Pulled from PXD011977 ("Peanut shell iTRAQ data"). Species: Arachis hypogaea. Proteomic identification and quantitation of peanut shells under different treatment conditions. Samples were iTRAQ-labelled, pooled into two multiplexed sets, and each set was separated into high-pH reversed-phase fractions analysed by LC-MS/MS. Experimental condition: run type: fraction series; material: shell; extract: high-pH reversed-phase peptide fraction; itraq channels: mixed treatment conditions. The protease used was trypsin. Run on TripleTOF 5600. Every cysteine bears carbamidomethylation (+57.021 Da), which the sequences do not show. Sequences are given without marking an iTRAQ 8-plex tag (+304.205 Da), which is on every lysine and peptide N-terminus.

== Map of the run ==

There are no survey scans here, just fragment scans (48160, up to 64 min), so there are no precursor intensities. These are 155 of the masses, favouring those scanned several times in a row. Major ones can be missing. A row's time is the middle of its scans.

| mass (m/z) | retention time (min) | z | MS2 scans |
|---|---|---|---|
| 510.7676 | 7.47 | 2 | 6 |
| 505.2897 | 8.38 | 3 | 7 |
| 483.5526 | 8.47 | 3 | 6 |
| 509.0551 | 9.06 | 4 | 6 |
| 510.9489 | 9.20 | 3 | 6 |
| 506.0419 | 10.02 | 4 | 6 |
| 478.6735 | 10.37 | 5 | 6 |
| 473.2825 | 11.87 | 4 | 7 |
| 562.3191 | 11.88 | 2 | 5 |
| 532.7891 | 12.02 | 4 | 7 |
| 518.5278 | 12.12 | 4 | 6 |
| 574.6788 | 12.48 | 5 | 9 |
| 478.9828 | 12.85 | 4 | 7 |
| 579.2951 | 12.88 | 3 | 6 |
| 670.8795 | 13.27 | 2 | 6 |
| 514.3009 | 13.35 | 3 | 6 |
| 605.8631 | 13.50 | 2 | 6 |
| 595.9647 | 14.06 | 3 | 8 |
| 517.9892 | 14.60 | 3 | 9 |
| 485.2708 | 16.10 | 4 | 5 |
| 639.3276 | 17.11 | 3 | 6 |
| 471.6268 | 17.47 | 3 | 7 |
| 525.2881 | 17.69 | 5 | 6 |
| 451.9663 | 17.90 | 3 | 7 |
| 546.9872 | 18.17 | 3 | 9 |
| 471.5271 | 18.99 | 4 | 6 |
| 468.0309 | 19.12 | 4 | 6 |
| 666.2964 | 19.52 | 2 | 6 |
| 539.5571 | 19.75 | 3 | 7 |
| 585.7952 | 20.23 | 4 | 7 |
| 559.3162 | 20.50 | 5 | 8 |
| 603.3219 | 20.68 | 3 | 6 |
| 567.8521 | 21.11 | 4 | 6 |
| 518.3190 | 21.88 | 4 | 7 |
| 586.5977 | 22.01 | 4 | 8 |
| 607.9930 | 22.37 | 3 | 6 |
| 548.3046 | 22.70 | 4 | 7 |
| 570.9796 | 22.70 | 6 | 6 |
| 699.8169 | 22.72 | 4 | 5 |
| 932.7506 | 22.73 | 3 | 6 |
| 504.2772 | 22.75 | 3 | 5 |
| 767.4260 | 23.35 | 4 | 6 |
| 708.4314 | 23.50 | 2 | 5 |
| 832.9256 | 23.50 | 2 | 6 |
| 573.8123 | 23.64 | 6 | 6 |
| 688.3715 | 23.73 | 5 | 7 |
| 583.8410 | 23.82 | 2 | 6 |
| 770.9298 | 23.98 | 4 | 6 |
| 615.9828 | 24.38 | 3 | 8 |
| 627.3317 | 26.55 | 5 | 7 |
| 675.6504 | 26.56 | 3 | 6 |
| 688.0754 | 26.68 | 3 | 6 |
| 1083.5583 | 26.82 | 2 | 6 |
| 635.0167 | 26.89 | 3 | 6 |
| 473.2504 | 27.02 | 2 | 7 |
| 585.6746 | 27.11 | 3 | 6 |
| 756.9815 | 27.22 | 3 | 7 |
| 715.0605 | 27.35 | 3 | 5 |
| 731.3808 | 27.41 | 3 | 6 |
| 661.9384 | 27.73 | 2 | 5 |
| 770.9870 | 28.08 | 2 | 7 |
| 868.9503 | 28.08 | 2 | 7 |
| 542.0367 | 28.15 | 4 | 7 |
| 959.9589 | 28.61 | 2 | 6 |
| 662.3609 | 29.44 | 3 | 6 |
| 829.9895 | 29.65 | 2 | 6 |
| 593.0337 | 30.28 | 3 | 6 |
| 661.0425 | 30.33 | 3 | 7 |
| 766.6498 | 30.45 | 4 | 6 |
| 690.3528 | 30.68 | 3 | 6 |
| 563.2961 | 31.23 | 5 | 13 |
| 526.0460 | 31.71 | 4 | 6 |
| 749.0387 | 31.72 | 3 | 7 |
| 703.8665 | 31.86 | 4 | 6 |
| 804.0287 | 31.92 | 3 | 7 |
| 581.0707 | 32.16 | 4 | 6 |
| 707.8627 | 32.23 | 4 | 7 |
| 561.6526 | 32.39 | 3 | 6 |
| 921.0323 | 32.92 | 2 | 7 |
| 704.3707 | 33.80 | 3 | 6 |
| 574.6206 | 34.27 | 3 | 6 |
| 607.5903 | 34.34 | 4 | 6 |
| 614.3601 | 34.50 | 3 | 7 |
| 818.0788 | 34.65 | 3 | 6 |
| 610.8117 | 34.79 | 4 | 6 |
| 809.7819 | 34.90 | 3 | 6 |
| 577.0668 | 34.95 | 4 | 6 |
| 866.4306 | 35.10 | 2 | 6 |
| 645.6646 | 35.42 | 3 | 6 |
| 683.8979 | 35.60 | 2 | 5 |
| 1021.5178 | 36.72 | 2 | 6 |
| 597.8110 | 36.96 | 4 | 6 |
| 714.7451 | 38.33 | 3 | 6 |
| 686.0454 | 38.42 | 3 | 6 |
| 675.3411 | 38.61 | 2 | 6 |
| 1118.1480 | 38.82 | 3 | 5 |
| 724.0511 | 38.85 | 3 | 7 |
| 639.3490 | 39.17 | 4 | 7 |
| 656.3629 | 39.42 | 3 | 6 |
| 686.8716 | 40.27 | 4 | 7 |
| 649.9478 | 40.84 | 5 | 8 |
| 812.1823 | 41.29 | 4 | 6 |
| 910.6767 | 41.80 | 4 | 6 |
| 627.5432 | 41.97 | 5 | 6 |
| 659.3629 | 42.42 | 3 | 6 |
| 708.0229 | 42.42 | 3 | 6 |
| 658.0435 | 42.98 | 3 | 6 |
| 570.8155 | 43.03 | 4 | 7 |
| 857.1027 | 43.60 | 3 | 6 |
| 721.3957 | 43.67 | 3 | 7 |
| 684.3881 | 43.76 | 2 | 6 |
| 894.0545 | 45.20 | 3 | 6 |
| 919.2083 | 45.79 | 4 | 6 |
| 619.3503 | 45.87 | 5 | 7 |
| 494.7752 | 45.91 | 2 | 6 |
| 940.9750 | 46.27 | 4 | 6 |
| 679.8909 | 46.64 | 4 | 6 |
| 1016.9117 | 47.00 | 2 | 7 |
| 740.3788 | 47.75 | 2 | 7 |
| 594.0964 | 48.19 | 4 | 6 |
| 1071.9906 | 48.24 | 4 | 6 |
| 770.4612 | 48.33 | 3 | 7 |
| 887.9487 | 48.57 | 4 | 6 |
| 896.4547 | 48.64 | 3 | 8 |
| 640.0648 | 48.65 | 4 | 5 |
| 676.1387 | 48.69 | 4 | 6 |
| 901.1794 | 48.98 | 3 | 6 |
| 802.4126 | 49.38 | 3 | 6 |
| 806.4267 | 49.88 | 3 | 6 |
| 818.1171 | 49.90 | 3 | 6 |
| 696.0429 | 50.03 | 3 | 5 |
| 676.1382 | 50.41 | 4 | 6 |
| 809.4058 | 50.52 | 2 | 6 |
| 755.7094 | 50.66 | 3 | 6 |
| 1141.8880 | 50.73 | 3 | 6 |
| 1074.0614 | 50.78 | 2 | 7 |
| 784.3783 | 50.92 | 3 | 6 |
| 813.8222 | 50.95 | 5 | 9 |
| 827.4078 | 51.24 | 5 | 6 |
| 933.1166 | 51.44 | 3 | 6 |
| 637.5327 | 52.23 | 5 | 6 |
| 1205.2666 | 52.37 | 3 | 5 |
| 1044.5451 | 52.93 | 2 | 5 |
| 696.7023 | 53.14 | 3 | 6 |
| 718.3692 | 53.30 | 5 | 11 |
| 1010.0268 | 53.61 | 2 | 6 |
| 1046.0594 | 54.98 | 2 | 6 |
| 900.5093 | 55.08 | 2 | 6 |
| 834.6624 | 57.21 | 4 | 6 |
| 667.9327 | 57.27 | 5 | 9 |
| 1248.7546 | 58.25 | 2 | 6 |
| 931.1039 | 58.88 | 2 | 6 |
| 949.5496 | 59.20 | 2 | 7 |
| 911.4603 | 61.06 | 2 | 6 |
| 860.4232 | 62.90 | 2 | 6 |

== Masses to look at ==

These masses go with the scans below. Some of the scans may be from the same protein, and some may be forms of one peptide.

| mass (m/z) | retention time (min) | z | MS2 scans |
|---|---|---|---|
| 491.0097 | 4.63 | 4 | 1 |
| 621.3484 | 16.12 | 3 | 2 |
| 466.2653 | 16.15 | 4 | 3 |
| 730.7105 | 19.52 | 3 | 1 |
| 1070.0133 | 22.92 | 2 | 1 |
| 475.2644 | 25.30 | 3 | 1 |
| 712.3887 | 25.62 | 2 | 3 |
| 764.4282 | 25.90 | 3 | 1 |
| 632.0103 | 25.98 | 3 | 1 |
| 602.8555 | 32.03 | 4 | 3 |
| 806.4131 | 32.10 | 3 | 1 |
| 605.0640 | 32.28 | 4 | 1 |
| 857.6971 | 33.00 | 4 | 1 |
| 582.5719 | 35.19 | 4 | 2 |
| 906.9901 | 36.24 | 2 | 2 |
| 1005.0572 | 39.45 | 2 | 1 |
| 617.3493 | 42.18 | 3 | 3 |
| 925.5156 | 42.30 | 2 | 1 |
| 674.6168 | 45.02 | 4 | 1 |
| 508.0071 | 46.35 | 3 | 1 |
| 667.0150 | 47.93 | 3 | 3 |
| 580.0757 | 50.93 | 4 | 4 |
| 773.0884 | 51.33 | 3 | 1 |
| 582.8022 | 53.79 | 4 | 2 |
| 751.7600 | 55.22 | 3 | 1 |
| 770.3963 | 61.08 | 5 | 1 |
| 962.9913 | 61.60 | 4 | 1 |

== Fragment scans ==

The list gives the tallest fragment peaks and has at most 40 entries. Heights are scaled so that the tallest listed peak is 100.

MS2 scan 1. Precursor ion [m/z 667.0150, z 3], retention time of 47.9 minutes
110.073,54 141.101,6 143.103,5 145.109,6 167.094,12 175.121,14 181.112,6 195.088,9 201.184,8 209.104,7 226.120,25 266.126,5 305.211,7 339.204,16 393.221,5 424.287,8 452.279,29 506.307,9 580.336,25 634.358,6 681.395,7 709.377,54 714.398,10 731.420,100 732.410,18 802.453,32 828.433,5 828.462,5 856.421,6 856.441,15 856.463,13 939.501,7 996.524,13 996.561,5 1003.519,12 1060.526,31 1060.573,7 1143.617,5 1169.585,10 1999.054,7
Putative peptide: FQEFFGHAPQLFAR (99%)
Peak labels: 110.073 -> H immonium; 175.121 -> y1+; 195.088 -> internal GH; 209.104 -> internal HA; 266.126 -> internal GHA; 305.211 -> tag ion; 393.221 -> y3+; 424.287 -> a1+; 452.279 -> b1+; 506.307 -> y4+; 580.336 -> b2+; 634.358 -> y5+; 681.395 -> a3+; 709.377 -> b3+; 714.398 -> y6-NH3+; 731.420 -> y6+; 802.453 -> y7+; 856.441 -> b4+; 939.501 -> y8+; 996.524 -> y9+; 1003.519 -> b5+; 1060.526 -> b6+; 1143.617 -> y10+

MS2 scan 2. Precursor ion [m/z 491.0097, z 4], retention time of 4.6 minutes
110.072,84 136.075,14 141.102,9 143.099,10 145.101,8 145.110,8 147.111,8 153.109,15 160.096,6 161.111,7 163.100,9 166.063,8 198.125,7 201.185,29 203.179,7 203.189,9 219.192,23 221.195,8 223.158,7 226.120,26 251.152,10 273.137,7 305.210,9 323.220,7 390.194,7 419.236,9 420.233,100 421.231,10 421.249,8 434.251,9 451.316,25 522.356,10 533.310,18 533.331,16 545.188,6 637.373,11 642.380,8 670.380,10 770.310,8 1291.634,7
Putative peptide: DIHPQYHEDAK (99%)
Peak labels: 110.072 -> H immonium; 136.075 -> Y immonium; 198.125 -> internal PQ-CO; 226.120 -> internal PQ; 305.210 -> tag ion; 420.233 -> b1+; 451.316 -> y1+; 522.356 -> y2+; 533.331 -> b2+; 637.373 -> y3+; 642.380 -> a3+; 670.380 -> b3+; 770.310 -> internal PQYHED; 1291.634 -> y8+

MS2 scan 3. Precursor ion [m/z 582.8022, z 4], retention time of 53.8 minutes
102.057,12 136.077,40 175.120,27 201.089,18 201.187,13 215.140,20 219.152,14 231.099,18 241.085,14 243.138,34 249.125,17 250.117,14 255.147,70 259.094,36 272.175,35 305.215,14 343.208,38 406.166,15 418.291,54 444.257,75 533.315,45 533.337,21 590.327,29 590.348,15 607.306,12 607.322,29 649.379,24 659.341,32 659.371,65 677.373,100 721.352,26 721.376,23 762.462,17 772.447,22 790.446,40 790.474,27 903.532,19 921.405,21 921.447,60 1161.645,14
Putative peptide: LDGSILEEFVAENYTAPR (99%)
Peak labels: 136.077 -> Y immonium; 175.120 -> y1+; 201.089 -> internal AE; 231.099 -> internal EE-CO; 255.147 -> y2-NH3+; 259.094 -> internal EE; 272.175 -> y2+; 305.215 -> tag ion; 343.208 -> y3+; 418.291 -> b1+; 444.257 -> y4+; 533.315 -> b2+; 590.348 -> b3+; 607.322 -> y5+; 659.371 -> b4-H2O+; 677.373 -> b4+; 721.352 -> y6+; 772.447 -> b5-H2O+; 790.474 -> b5+; 903.532 -> b6+; 921.447 -> y8+; 1161.645 -> b8+

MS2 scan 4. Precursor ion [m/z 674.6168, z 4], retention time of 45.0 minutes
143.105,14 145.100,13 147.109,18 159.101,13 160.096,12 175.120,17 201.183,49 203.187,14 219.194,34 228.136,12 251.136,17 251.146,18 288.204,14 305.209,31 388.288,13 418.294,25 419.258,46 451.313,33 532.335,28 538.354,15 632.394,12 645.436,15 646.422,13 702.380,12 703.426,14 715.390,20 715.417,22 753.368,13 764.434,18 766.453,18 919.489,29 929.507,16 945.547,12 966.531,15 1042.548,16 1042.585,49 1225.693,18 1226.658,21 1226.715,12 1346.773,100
Putative peptide: NIGNDTTGLGLNDILNLSDK (90%)
Peak labels: 305.209 -> tag ion; 419.258 -> b1+; 451.313 -> y1+; 532.335 -> b2+; 766.453 -> y4+; 919.489 -> b6+

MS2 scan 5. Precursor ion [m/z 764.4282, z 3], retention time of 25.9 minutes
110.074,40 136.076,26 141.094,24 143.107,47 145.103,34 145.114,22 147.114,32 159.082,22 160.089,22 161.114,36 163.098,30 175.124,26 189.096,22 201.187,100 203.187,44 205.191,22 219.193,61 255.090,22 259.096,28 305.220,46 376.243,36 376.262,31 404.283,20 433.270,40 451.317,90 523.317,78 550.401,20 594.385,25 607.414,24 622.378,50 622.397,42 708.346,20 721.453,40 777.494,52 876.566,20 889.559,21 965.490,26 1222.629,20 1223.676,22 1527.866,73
Putative peptide: AFVVVGDNN(deam)GHVGLGVK (60%); AFVVVGDN(deam)NGHVGLGVK (10%); other (30%)
Peak labels for the leading candidate: 110.074 -> H immonium; 376.243 -> b1+; 451.317 -> y1+; 523.317 -> b2+; 594.385 -> a3+; 607.414 -> y3+; 622.378 -> b3+; 721.453 -> b4+; 876.566 -> y6+

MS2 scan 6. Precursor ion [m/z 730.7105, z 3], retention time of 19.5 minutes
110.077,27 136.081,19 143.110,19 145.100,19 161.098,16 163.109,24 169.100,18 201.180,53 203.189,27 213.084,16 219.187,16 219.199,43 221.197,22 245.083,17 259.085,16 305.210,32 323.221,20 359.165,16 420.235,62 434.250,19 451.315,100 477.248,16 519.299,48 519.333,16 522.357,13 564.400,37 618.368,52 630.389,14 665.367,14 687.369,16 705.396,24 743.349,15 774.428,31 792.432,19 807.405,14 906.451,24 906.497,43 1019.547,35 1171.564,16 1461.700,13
Putative peptide: DVVSSNLSDEEM(ox)LK (99%)
Peak labels: 305.210 -> tag ion; 420.235 -> b1+; 451.315 -> y1+; 519.299 -> b2+; 564.400 -> y2+; 618.368 -> b3+; 705.396 -> b4+; 774.428 -> b5-H2O+; 792.432 -> b5+; 1019.547 -> b7+; 1171.564 -> y7+; 1461.700 -> b11-H2O+

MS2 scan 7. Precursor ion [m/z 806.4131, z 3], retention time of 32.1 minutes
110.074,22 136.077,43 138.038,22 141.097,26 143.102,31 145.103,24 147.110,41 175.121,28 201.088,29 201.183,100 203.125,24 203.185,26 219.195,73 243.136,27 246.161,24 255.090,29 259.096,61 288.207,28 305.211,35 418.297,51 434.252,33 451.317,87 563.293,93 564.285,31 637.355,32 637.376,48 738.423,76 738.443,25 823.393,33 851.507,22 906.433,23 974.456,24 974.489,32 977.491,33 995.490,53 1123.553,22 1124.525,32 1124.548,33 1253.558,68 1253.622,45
Putative peptide: EEPYTAEEIEAITGEK (99%)
Peak labels: 136.077 -> Y immonium; 305.211 -> tag ion; 434.252 -> b1+; 451.317 -> y1+; 563.293 -> b2+; 637.376 -> y3+; 738.423 -> y4+; 851.507 -> y5+; 995.490 -> b6+; 1124.525 -> b7+

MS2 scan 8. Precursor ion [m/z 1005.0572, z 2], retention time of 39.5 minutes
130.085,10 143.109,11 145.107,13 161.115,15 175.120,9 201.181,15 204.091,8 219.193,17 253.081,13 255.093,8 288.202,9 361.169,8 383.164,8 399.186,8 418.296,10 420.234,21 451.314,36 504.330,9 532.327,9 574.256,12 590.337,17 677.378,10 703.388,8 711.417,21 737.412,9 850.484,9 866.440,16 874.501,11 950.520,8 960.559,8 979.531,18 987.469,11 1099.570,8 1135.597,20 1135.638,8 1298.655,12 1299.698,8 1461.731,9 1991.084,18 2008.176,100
Putative peptide: DIGFLEGVYPYK (99%)
Peak labels: 420.234 -> b1+; 451.314 -> y1+; 590.337 -> b3+; 711.417 -> y3+; 737.412 -> b4+; 850.484 -> b5+; 874.501 -> y4+; 979.531 -> b6+; 1135.638 -> b8+; 1298.655 -> b9+

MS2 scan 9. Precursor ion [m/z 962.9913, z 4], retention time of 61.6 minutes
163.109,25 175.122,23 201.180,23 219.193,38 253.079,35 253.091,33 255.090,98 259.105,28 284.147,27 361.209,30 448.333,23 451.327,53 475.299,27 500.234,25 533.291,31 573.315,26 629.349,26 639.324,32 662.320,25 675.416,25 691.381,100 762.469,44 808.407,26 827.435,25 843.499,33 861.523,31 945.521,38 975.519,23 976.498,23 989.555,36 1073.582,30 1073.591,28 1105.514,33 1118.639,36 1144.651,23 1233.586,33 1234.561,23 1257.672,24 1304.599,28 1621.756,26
Putative peptide: ASDIPWVALIGQSVSIATAQSGSAGAENSLETAWR with an M+1 precursor (85%); other (15%)
Peak labels: 533.291 -> y4+; 662.320 -> y5+; 691.381 -> b4+; 976.498 -> y8+; 1073.591 -> b7+; 1105.514 -> y9+; 1144.651 -> b8+; 1233.586 -> y11+; 1304.599 -> y12+

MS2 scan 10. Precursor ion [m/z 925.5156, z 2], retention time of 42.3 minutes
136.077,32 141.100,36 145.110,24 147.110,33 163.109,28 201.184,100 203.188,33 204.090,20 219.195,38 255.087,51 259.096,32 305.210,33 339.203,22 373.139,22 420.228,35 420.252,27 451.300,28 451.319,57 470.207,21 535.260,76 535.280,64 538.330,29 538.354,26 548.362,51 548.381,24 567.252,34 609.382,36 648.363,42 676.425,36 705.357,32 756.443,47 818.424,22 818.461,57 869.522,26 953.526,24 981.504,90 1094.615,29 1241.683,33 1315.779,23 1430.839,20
Putative peptide: DDLGLYLFASK (99%)
Peak labels: 136.077 -> Y immonium; 451.319 -> y1+; 535.260 -> b2+; 538.354 -> y2+; 609.382 -> y3+; 648.363 -> b3+; 756.443 -> y4+; 818.461 -> b5+; 953.526 -> a6+; 981.504 -> b6+; 1094.615 -> b7+; 1241.683 -> b8+; 1315.779 -> y9+; 1430.839 -> y10+

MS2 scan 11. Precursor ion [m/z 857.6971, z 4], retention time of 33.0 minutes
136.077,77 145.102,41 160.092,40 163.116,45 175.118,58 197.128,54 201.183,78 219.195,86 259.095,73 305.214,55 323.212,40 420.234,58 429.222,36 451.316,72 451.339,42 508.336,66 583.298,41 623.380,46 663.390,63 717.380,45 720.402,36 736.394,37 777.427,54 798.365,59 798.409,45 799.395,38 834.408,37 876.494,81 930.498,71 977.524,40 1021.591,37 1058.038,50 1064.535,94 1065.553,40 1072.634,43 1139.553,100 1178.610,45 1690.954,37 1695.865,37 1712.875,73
Putative peptide: DYTNPMLPVNHTAIDGALQPVVGPDGK (90%)
Peak labels: 136.077 -> Y immonium; 420.234 -> b1+; 451.316 -> y1+; 508.336 -> y2+; 583.298 -> b2+; 720.402 -> y4+; 777.427 -> y5+; 798.409 -> b4+; 876.494 -> y6+; 1058.038 -> b17++; 1072.634 -> y8+; 1139.553 -> b7+; 1178.610 -> b19++

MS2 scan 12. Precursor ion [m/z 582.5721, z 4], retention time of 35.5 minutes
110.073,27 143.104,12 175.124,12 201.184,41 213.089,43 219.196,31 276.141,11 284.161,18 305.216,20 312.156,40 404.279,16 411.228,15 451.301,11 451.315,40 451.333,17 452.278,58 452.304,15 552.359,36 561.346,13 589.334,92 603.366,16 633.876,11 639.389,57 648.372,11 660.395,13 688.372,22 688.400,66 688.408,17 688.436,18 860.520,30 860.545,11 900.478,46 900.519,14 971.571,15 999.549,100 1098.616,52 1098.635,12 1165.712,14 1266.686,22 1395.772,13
Putative peptide: FHVPDVVVSEFQSTK (99%)
Peak labels: 451.315 -> y1+; 452.278 -> b1+; 552.359 -> y2+; 561.346 -> a2+; 589.334 -> b2+; 639.389 -> y3+; 688.408 -> b3+; 900.478 -> b5+; 999.549 -> b6+; 1098.616 -> b7+

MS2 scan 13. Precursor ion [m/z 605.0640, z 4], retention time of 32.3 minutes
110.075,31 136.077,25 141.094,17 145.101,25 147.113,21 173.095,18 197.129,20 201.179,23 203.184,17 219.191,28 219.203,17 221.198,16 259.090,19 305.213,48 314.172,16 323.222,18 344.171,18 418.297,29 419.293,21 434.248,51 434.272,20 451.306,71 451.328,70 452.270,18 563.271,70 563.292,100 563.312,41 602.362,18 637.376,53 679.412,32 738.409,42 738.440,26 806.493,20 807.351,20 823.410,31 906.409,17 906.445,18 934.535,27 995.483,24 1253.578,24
The same neutral mass as scan 7, in a different charge state and at about the same time. Recurring here: that scan's b1+, b2+, b6+, y1+, y3+ and y4+.
Putative peptide: EEPYTAEEIEAITGEK (90%)
Peak labels: 136.077 -> Y immonium; 434.248 -> b1+; 451.306 -> y1+; 563.292 -> b2+; 637.376 -> y3+; 738.409 -> y11-H2O++; 738.440 -> y4+; 823.410 -> b4+; 906.445 -> b5-H2O+; 995.483 -> b6+; 1253.578 -> b8+

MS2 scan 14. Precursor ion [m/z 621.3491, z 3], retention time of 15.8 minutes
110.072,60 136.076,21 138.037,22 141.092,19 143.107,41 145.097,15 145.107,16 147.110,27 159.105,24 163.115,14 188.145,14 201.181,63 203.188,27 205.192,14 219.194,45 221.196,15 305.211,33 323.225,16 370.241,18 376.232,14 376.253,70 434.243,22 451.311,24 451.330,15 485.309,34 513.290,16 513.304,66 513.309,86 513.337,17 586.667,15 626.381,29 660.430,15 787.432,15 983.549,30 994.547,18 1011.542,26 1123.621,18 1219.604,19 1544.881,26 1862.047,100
Putative peptide: AHILEDEKVEA (99%)
Peak labels: 110.072 -> H immonium; 305.211 -> tag ion; 370.241 -> b4++; 376.253 -> b1+; 485.309 -> a2+; 513.309 -> b2+; 626.381 -> b3+; 983.549 -> b6+; 994.547 -> y6+; 1544.881 -> b8+; 1862.047 -> precursor+

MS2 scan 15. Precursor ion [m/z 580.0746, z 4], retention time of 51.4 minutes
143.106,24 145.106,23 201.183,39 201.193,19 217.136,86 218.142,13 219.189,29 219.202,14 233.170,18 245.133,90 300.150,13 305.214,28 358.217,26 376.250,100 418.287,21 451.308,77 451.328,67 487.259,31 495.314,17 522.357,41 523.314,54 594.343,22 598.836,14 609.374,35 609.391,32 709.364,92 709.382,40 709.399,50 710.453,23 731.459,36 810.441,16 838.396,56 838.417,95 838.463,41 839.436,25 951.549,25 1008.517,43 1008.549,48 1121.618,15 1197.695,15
Putative peptide: AFADELGIPFLETSAK (99%)
Peak labels: 305.214 -> tag ion; 376.250 -> b1+; 495.314 -> a2+; 522.357 -> y2+; 523.314 -> b2+; 598.836 -> y8++; 609.391 -> y3+; 709.382 -> b4+; 838.417 -> b5+; 1008.517 -> b7+; 1121.618 -> b8+

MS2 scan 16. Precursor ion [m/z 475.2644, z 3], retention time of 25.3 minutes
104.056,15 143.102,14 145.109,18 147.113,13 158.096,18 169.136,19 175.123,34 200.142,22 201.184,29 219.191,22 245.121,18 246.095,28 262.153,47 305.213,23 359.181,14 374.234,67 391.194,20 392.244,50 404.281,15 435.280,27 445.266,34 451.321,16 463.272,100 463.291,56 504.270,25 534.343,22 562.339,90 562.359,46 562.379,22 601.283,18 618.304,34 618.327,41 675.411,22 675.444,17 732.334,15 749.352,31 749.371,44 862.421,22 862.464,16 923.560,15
Putative peptide: SAVLMNLESR (99%)
Peak labels: 104.056 -> M immonium; 158.096 -> y1-NH3+; 175.123 -> y1+; 245.121 -> y2-NH3+; 262.153 -> y2+; 305.213 -> tag ion; 359.181 -> internal LMN; 391.194 -> y3+; 392.244 -> b1+; 435.280 -> a2+; 445.266 -> b2-H2O+; 463.291 -> b2+; 504.270 -> y4+; 562.359 -> b3+; 601.283 -> y5-NH3+; 618.327 -> y5+; 675.444 -> b4+; 732.334 -> y6-NH3+; 749.352 -> y6+; 862.464 -> y7+

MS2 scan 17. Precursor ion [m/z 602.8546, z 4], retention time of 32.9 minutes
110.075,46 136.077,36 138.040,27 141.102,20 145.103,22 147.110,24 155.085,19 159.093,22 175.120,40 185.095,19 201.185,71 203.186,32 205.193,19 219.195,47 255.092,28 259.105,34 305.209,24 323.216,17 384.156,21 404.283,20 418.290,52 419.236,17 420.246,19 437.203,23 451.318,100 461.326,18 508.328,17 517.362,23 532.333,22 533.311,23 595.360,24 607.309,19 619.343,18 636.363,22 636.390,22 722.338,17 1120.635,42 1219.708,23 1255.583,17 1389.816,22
Putative peptide: RPSTFLNVVALGNVGAGK (90%)
Peak labels: 305.209 -> tag ion; 451.318 -> y1+; 595.360 -> y10++; 636.390 -> y4+; 1120.635 -> b7+; 1219.708 -> b8+; 1389.816 -> b10+

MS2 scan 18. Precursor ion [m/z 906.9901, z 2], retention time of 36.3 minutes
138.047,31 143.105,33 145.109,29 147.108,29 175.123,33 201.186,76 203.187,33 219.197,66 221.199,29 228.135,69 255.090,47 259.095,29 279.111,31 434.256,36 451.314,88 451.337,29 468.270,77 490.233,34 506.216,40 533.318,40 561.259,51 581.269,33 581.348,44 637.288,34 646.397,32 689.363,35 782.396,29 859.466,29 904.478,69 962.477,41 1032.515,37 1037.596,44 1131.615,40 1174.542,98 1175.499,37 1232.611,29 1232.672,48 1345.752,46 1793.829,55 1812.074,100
Putative peptide: YITVQSLTEEGLR (90%)
Peak labels: 175.123 -> y1+; 468.270 -> b1+; 904.478 -> y8+; 1032.515 -> y9+; 1131.615 -> y10+; 1232.672 -> y11+; 1345.752 -> y12+

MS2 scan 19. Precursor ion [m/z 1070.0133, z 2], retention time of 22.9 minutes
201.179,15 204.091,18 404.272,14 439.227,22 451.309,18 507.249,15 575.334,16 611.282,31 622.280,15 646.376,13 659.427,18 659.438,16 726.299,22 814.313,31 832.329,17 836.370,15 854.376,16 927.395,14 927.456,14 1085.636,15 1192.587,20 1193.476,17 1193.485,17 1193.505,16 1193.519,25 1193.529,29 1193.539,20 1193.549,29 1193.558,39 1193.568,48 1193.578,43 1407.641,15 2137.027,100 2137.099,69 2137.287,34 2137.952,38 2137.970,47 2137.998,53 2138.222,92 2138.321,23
Putative peptide: QAAALLADEDVDDASSSR with an M+1 precursor (80%); other (20%)
Peak labels: 507.249 -> y5+; 575.334 -> b3+; 622.280 -> y6+; 646.376 -> b4+; 836.370 -> y8+

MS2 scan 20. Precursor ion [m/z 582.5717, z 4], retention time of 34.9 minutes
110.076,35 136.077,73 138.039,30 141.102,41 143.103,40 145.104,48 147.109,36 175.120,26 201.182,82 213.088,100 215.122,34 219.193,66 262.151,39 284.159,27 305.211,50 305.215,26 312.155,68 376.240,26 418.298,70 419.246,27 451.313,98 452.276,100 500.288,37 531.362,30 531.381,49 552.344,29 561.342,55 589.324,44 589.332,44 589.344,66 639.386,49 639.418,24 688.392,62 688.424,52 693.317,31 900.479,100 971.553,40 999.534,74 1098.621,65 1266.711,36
Same precursor as scan 12. The peaks in common include scan 12's b1+, b2+, b3+, b5+, b6+, b7+, y1+ and y3+.
Putative peptide: FHVPDVVVSEFQSTK (99%)
Peak labels: 305.211 -> tag ion; 312.155 -> internal VPD; 451.313 -> y1+; 452.276 -> b1+; 500.288 -> b6++; 561.342 -> a2+; 589.344 -> b2+; 639.386 -> y3+; 688.392 -> b3+; 900.479 -> b5+; 971.553 -> a6+; 999.534 -> b6+; 1098.621 -> b7+; 1266.711 -> b9-H2O+

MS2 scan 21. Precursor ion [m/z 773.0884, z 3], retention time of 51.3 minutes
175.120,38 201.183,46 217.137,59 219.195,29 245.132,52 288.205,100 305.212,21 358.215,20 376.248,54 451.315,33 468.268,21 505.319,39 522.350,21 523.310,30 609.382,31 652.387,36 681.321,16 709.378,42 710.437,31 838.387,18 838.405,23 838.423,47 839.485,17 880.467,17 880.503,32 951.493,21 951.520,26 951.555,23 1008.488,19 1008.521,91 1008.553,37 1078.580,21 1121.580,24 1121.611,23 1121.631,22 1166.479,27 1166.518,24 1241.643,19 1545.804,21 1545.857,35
The same neutral mass as scan 15, at another charge and at about the same time. The peaks in common include that scan's b1+, b2+, b4+, b5+, b7+, b8+, y2+ and y3+.
Putative peptide: AFADELGIPFLETSAK (99%)
Peak labels: 305.212 -> tag ion; 376.248 -> b1+; 451.315 -> y1+; 468.268 -> y6-NH3++; 505.319 -> y2-NH3+; 522.350 -> y2+; 523.310 -> b2+; 609.382 -> y3+; 709.378 -> b4+; 710.437 -> y4+; 838.423 -> b5+; 839.485 -> y5+; 951.520 -> b6+; 1008.521 -> b7+; 1121.611 -> b8+

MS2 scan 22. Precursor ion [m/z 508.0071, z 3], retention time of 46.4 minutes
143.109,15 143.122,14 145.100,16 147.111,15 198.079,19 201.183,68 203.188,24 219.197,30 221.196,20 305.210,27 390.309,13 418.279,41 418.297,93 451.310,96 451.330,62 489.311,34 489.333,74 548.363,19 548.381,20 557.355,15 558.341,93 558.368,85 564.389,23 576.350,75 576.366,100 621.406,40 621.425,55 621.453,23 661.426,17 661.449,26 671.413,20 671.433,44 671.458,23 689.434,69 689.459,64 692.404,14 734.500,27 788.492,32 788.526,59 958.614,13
Putative peptide: LASIVLGIK (99%)
Peak labels: 390.309 -> a1+; 418.297 -> b1+; 451.310 -> y1+; 489.333 -> b2+; 548.363 -> a3+; 576.366 -> b3+; 621.425 -> y3+; 671.433 -> b4-H2O+; 689.459 -> b4+; 734.500 -> y4+; 788.526 -> b5+; 958.614 -> b7+

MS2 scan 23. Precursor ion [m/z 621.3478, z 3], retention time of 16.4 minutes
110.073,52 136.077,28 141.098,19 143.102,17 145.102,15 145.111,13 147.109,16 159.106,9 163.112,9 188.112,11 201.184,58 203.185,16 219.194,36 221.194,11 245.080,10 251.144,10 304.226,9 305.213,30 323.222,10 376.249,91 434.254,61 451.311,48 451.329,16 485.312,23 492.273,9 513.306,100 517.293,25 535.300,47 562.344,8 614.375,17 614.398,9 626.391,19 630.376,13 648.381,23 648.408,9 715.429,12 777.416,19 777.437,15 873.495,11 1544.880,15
The same precursor as scan 14. The peaks in common include scan 14's b1+, b2+, b3+ and b8+.
Putative peptide: AHILEDEKVEA (98%)
Peak labels: 110.073 -> H immonium; 305.213 -> tag ion; 376.249 -> b1+; 485.312 -> a2+; 492.273 -> b6++; 513.306 -> b2+; 626.391 -> b3+; 1544.880 -> b8+

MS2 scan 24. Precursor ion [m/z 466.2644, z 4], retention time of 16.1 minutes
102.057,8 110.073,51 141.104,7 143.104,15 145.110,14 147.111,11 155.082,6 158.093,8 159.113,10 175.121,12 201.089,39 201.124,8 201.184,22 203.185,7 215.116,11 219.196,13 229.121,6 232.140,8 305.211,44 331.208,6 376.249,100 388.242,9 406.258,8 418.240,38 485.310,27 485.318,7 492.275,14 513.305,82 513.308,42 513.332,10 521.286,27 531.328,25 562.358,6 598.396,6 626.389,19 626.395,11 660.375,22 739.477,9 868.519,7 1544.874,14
The same neutral mass as scan 14, at another charge and at about the same time. Recurring here: scan 14's b1+, b2+, b3+ and b8+.
Putative peptide: AHILEDEKVEA (99%)
Peak labels: 110.073 -> H immonium; 201.089 -> y2-H2O+; 305.211 -> tag ion; 376.249 -> b1+; 485.318 -> a2+; 492.275 -> b6++; 513.308 -> b2+; 598.396 -> a3+; 626.395 -> b3+; 739.477 -> b4+; 868.519 -> b5+; 1544.874 -> b8+

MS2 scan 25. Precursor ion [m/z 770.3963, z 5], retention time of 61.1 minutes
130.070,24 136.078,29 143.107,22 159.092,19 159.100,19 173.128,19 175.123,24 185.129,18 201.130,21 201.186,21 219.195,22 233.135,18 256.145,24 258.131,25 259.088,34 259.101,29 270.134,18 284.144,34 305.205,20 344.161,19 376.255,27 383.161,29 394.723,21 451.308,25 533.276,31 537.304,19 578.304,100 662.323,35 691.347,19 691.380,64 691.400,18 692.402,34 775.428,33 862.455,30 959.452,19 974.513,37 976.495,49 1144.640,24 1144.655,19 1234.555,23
Putative peptide: ASDIPWVALIGQSVSIATAQSGSAGAENSLETAWR (90%)
Peak labels: 159.092 -> W immonium; 175.123 -> y1+; 344.161 -> internal AQSG; 376.255 -> b1+; 533.276 -> y4+; 578.304 -> b3+; 662.323 -> y5+; 691.400 -> b4+; 775.428 -> y6+; 862.455 -> y7+; 959.452 -> y8-NH3+; 974.513 -> b6+; 976.495 -> y8+; 1144.640 -> b8+

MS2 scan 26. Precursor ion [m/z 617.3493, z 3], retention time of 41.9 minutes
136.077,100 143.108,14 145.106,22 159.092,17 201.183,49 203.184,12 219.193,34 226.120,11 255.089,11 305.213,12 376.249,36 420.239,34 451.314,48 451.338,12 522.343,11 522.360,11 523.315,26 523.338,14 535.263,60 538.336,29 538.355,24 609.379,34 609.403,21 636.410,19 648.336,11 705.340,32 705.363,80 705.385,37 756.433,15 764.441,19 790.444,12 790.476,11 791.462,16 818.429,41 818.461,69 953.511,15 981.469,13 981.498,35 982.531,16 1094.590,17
The same neutral mass as scan 10, in a different charge state and at about the same time. Recurring here: that scan's b2+, b5+, b6+, y1+, y2+ and y3+.
Putative peptide: DDLGLYLFASK (99%)
Peak labels: 136.077 -> Y immonium; 420.239 -> b1+; 451.314 -> y1+; 535.263 -> b2+; 538.355 -> y2+; 609.379 -> y3+; 648.336 -> b3+; 705.363 -> b4+; 818.461 -> b5+; 953.511 -> a6+; 981.498 -> b6+; 1094.590 -> b7+

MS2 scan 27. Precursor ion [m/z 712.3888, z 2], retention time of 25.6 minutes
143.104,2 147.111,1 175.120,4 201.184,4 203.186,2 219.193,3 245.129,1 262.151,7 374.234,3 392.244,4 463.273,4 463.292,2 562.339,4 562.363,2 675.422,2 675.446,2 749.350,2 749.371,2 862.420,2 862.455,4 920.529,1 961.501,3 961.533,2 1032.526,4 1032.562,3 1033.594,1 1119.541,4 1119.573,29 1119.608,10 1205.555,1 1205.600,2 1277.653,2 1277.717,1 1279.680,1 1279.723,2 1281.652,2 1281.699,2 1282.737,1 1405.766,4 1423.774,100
Same neutral mass as scan 16, at another charge and at about the same time. Shared peaks include that scan's b1+, b4+, y1+, y2+ and y7+.
Putative peptide: SAVLMNLESR (99%)
Peak labels: 175.120 -> y1+; 245.129 -> y2-NH3+; 262.151 -> y2+; 392.244 -> b1+; 463.273 -> b2+; 562.339 -> b3+; 675.446 -> b4+; 749.371 -> y6+; 862.455 -> y7+; 920.529 -> b6+; 961.501 -> y8+; 1032.562 -> y9+; 1033.594 -> b7+

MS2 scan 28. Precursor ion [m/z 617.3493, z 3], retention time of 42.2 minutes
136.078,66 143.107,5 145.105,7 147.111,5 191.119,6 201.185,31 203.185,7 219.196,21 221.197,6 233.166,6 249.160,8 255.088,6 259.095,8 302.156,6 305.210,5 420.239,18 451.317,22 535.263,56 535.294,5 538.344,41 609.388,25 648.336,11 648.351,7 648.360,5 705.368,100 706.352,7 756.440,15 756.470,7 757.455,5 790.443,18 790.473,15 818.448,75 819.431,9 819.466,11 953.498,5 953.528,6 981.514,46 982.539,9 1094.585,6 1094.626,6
Same precursor as scan 26 and at about the same time. The peaks in common include that scan's b3+, b4+, b5+, b6+, b7+, y1+, y2+ and y3+.
Putative peptide: DDLGLYLFASK (99%)
Peak labels: 136.078 -> Y immonium; 305.210 -> tag ion; 420.239 -> b1+; 451.317 -> y1+; 535.263 -> b2+; 538.344 -> y2+; 609.388 -> y3+; 648.351 -> b3+; 705.368 -> b4+; 756.470 -> y4+; 818.448 -> b5+; 981.514 -> b6+; 1094.585 -> b7+

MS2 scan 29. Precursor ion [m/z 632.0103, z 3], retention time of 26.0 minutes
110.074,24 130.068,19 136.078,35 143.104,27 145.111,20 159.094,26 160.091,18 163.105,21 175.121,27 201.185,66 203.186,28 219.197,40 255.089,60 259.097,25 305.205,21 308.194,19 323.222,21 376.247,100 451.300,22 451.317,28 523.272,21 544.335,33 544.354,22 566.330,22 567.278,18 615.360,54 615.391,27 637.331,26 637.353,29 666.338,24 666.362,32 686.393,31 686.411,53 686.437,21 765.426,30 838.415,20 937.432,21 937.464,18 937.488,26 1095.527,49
Putative peptide: APAAAISAGDVVTGYAR (99%)
Peak labels: 136.078 -> Y immonium; 175.121 -> y1+; 376.247 -> b1+; 544.335 -> b3+; 567.278 -> y5+; 615.360 -> b4+; 666.362 -> y6+; 686.411 -> b5+; 765.426 -> y7+; 937.464 -> y9+; 1095.527 -> y11+

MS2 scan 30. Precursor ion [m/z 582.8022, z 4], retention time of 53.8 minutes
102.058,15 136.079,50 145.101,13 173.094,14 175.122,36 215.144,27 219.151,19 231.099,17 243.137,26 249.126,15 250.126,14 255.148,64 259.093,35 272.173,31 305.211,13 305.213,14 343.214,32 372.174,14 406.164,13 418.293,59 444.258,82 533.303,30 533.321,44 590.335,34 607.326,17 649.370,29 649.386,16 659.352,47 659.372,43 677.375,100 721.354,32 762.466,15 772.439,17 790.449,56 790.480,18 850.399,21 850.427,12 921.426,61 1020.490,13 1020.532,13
Same precursor as scan 3 and at about the same time. Shared peaks include that scan's b4+, y1+, y2+, y3+, y4+, y5+, y6+ and y8+.
Putative peptide: LDGSILEEFVAENYTAPR (99%)
Peak labels: 175.122 -> y1+; 231.099 -> internal EE-CO; 255.148 -> y2-NH3+; 259.093 -> internal EE; 272.173 -> y2+; 305.211 -> tag ion; 343.214 -> y3+; 372.174 -> internal LEE; 418.293 -> b1+; 444.258 -> y4+; 533.321 -> b2+; 590.335 -> b3+; 607.326 -> y5+; 659.372 -> b4-H2O+; 677.375 -> b4+; 721.354 -> y6+; 762.466 -> a5+; 772.439 -> b5-H2O+; 790.449 -> b5+; 850.399 -> y7+; 921.426 -> y8+

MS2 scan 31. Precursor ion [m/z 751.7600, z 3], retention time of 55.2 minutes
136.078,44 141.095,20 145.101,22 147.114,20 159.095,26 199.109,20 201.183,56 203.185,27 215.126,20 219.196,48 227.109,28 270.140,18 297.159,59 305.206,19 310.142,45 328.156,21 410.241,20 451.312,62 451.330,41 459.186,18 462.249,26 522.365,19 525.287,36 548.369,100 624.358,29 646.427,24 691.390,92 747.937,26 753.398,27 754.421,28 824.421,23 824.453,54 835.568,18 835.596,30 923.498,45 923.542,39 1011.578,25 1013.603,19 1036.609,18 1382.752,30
Putative peptide: GYVEAVLNSLAANVPK (99%)
Peak labels: 136.078 -> Y immonium; 305.206 -> tag ion; 451.312 -> y1+; 525.287 -> b2+; 548.369 -> y2+; 624.358 -> b3+; 753.398 -> b4+; 824.453 -> b5+; 923.498 -> b6+; 1036.609 -> b7+

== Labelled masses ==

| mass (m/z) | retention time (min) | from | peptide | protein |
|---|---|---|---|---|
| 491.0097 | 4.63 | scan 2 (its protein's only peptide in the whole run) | DIHPQYHEDAK | 50S ribosomal protein L31 (A0A444YWY3) (rests on one peptide) |
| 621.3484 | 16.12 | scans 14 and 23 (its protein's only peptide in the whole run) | AHILEDEKVEA | Small ribosomal subunit protein uS5 (A0A444ZUC4) (rests on one peptide) |
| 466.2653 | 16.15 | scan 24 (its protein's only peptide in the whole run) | AHILEDEKVEA | Small ribosomal subunit protein uS5 (A0A444ZUC4) (rests on one peptide) |
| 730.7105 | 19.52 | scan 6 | DVVSSNLSDEEM(ox)LK | Galactokinase (A0A445AWB8) |
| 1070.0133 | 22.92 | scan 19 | QAAALLADEDVDDASSSR with an M+1 precursor (uncertain) | dynamin GTPase (A0A445C0J8), if the peptide is right |
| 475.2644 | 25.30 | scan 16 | SAVLMNLESR | Complex III subunit II (A0A444Y8T0) |
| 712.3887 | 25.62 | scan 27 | SAVLMNLESR | Complex III subunit II (A0A444Y8T0) |
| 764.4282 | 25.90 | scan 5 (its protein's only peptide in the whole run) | AFVVVGDNN(deam)GHVGLGVK (uncertain) | Small ribosomal subunit protein uS5 (A0A444ZUC4), if the peptide is right (rests on one peptide) |
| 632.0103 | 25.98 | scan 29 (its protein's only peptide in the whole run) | APAAAISAGDVVTGYAR | Putative L-cysteine desulfhydrase (A0A444XJB6) (rests on one peptide) |
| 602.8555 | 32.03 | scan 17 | RPSTFLNVVALGNVGAGK | dynamin GTPase (A0A445C0J8) |
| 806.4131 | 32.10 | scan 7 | EEPYTAEEIEAITGEK | Galactokinase (A0A445AWB8) |
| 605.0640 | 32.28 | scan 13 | EEPYTAEEIEAITGEK | Galactokinase (A0A445AWB8) |
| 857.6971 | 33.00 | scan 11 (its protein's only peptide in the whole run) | DYTNPMLPVNHTAIDGALQPVVGPDGK | RRM domain-containing protein (A0A445B374) (rests on one peptide) |
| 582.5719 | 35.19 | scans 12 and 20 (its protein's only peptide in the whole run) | FHVPDVVVSEFQSTK | Probable glucan 1,3-alpha-glucosidase (A0A444XX03) (rests on one peptide) |
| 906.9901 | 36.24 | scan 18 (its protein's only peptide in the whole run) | YITVQSLTEEGLR | Histidinol dehydrogenase, chloroplastic (A0A444WPM8) (rests on one peptide) |
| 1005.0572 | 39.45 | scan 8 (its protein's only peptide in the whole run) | DIGFLEGVYPYK | Lecithin-cholesterol acyltransferase-like (A0A445C8M1) (rests on one peptide) |
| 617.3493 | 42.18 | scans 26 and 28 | DDLGLYLFASK | Galactokinase (A0A445AWB8) |
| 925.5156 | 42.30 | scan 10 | DDLGLYLFASK | Galactokinase (A0A445AWB8) |
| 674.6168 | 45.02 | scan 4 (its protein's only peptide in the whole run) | NIGNDTTGLGLNDILNLSDK | Uncharacterized protein (A0A444YJA2) (rests on one peptide) |
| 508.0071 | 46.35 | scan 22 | LASIVLGIK | Galactokinase (A0A445AWB8) |
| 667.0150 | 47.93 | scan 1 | FQEFFGHAPQLFAR | Galactokinase (A0A445AWB8) |
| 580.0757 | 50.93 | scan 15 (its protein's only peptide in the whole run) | AFADELGIPFLETSAK | Ras-related protein (A0A445DJU2) (rests on one peptide) |
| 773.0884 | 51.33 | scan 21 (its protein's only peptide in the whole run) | AFADELGIPFLETSAK | Ras-related protein (A0A445DJU2) (rests on one peptide) |
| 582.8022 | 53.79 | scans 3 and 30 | LDGSILEEFVAENYTAPR | a variant or close relative of Complex III subunit II (A0A444Y8T0) |
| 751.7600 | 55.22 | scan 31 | GYVEAVLNSLAANVPK | dynamin GTPase (A0A445C0J8) |
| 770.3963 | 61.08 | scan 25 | ASDIPWVALIGQSVSIATAQSGSAGAENSLETAWR | dynamin GTPase (A0A445C0J8) |
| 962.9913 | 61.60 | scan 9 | ASDIPWVALIGQSVSIATAQSGSAGAENSLETAWR with an M+1 precursor | dynamin GTPase (A0A445C0J8) |

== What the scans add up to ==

- Scans 1, 6, 7, 10, 13, 22, 26 and 28: 5 peptides of Galactokinase (Ahy_B01g055503, A0A445AWB8). These scans cover residues 39-52, 272-280, 324-339, 381-394 and 477-487 of its 497 residues.
- Scans 3, 16, 27 and 30: 2 peptides of Complex III subunit II (Ahy_B08g094418, A0A444Y8T0) or of its close relatives.
- Scans 9, 17, 25 and 31: 3 peptides of dynamin GTPase (Ahy_A08g040720, A0A445C0J8). These scans cover residues 34-51, 231-265 and 829-844 of its 999 residues. Scan 19 may belong here too.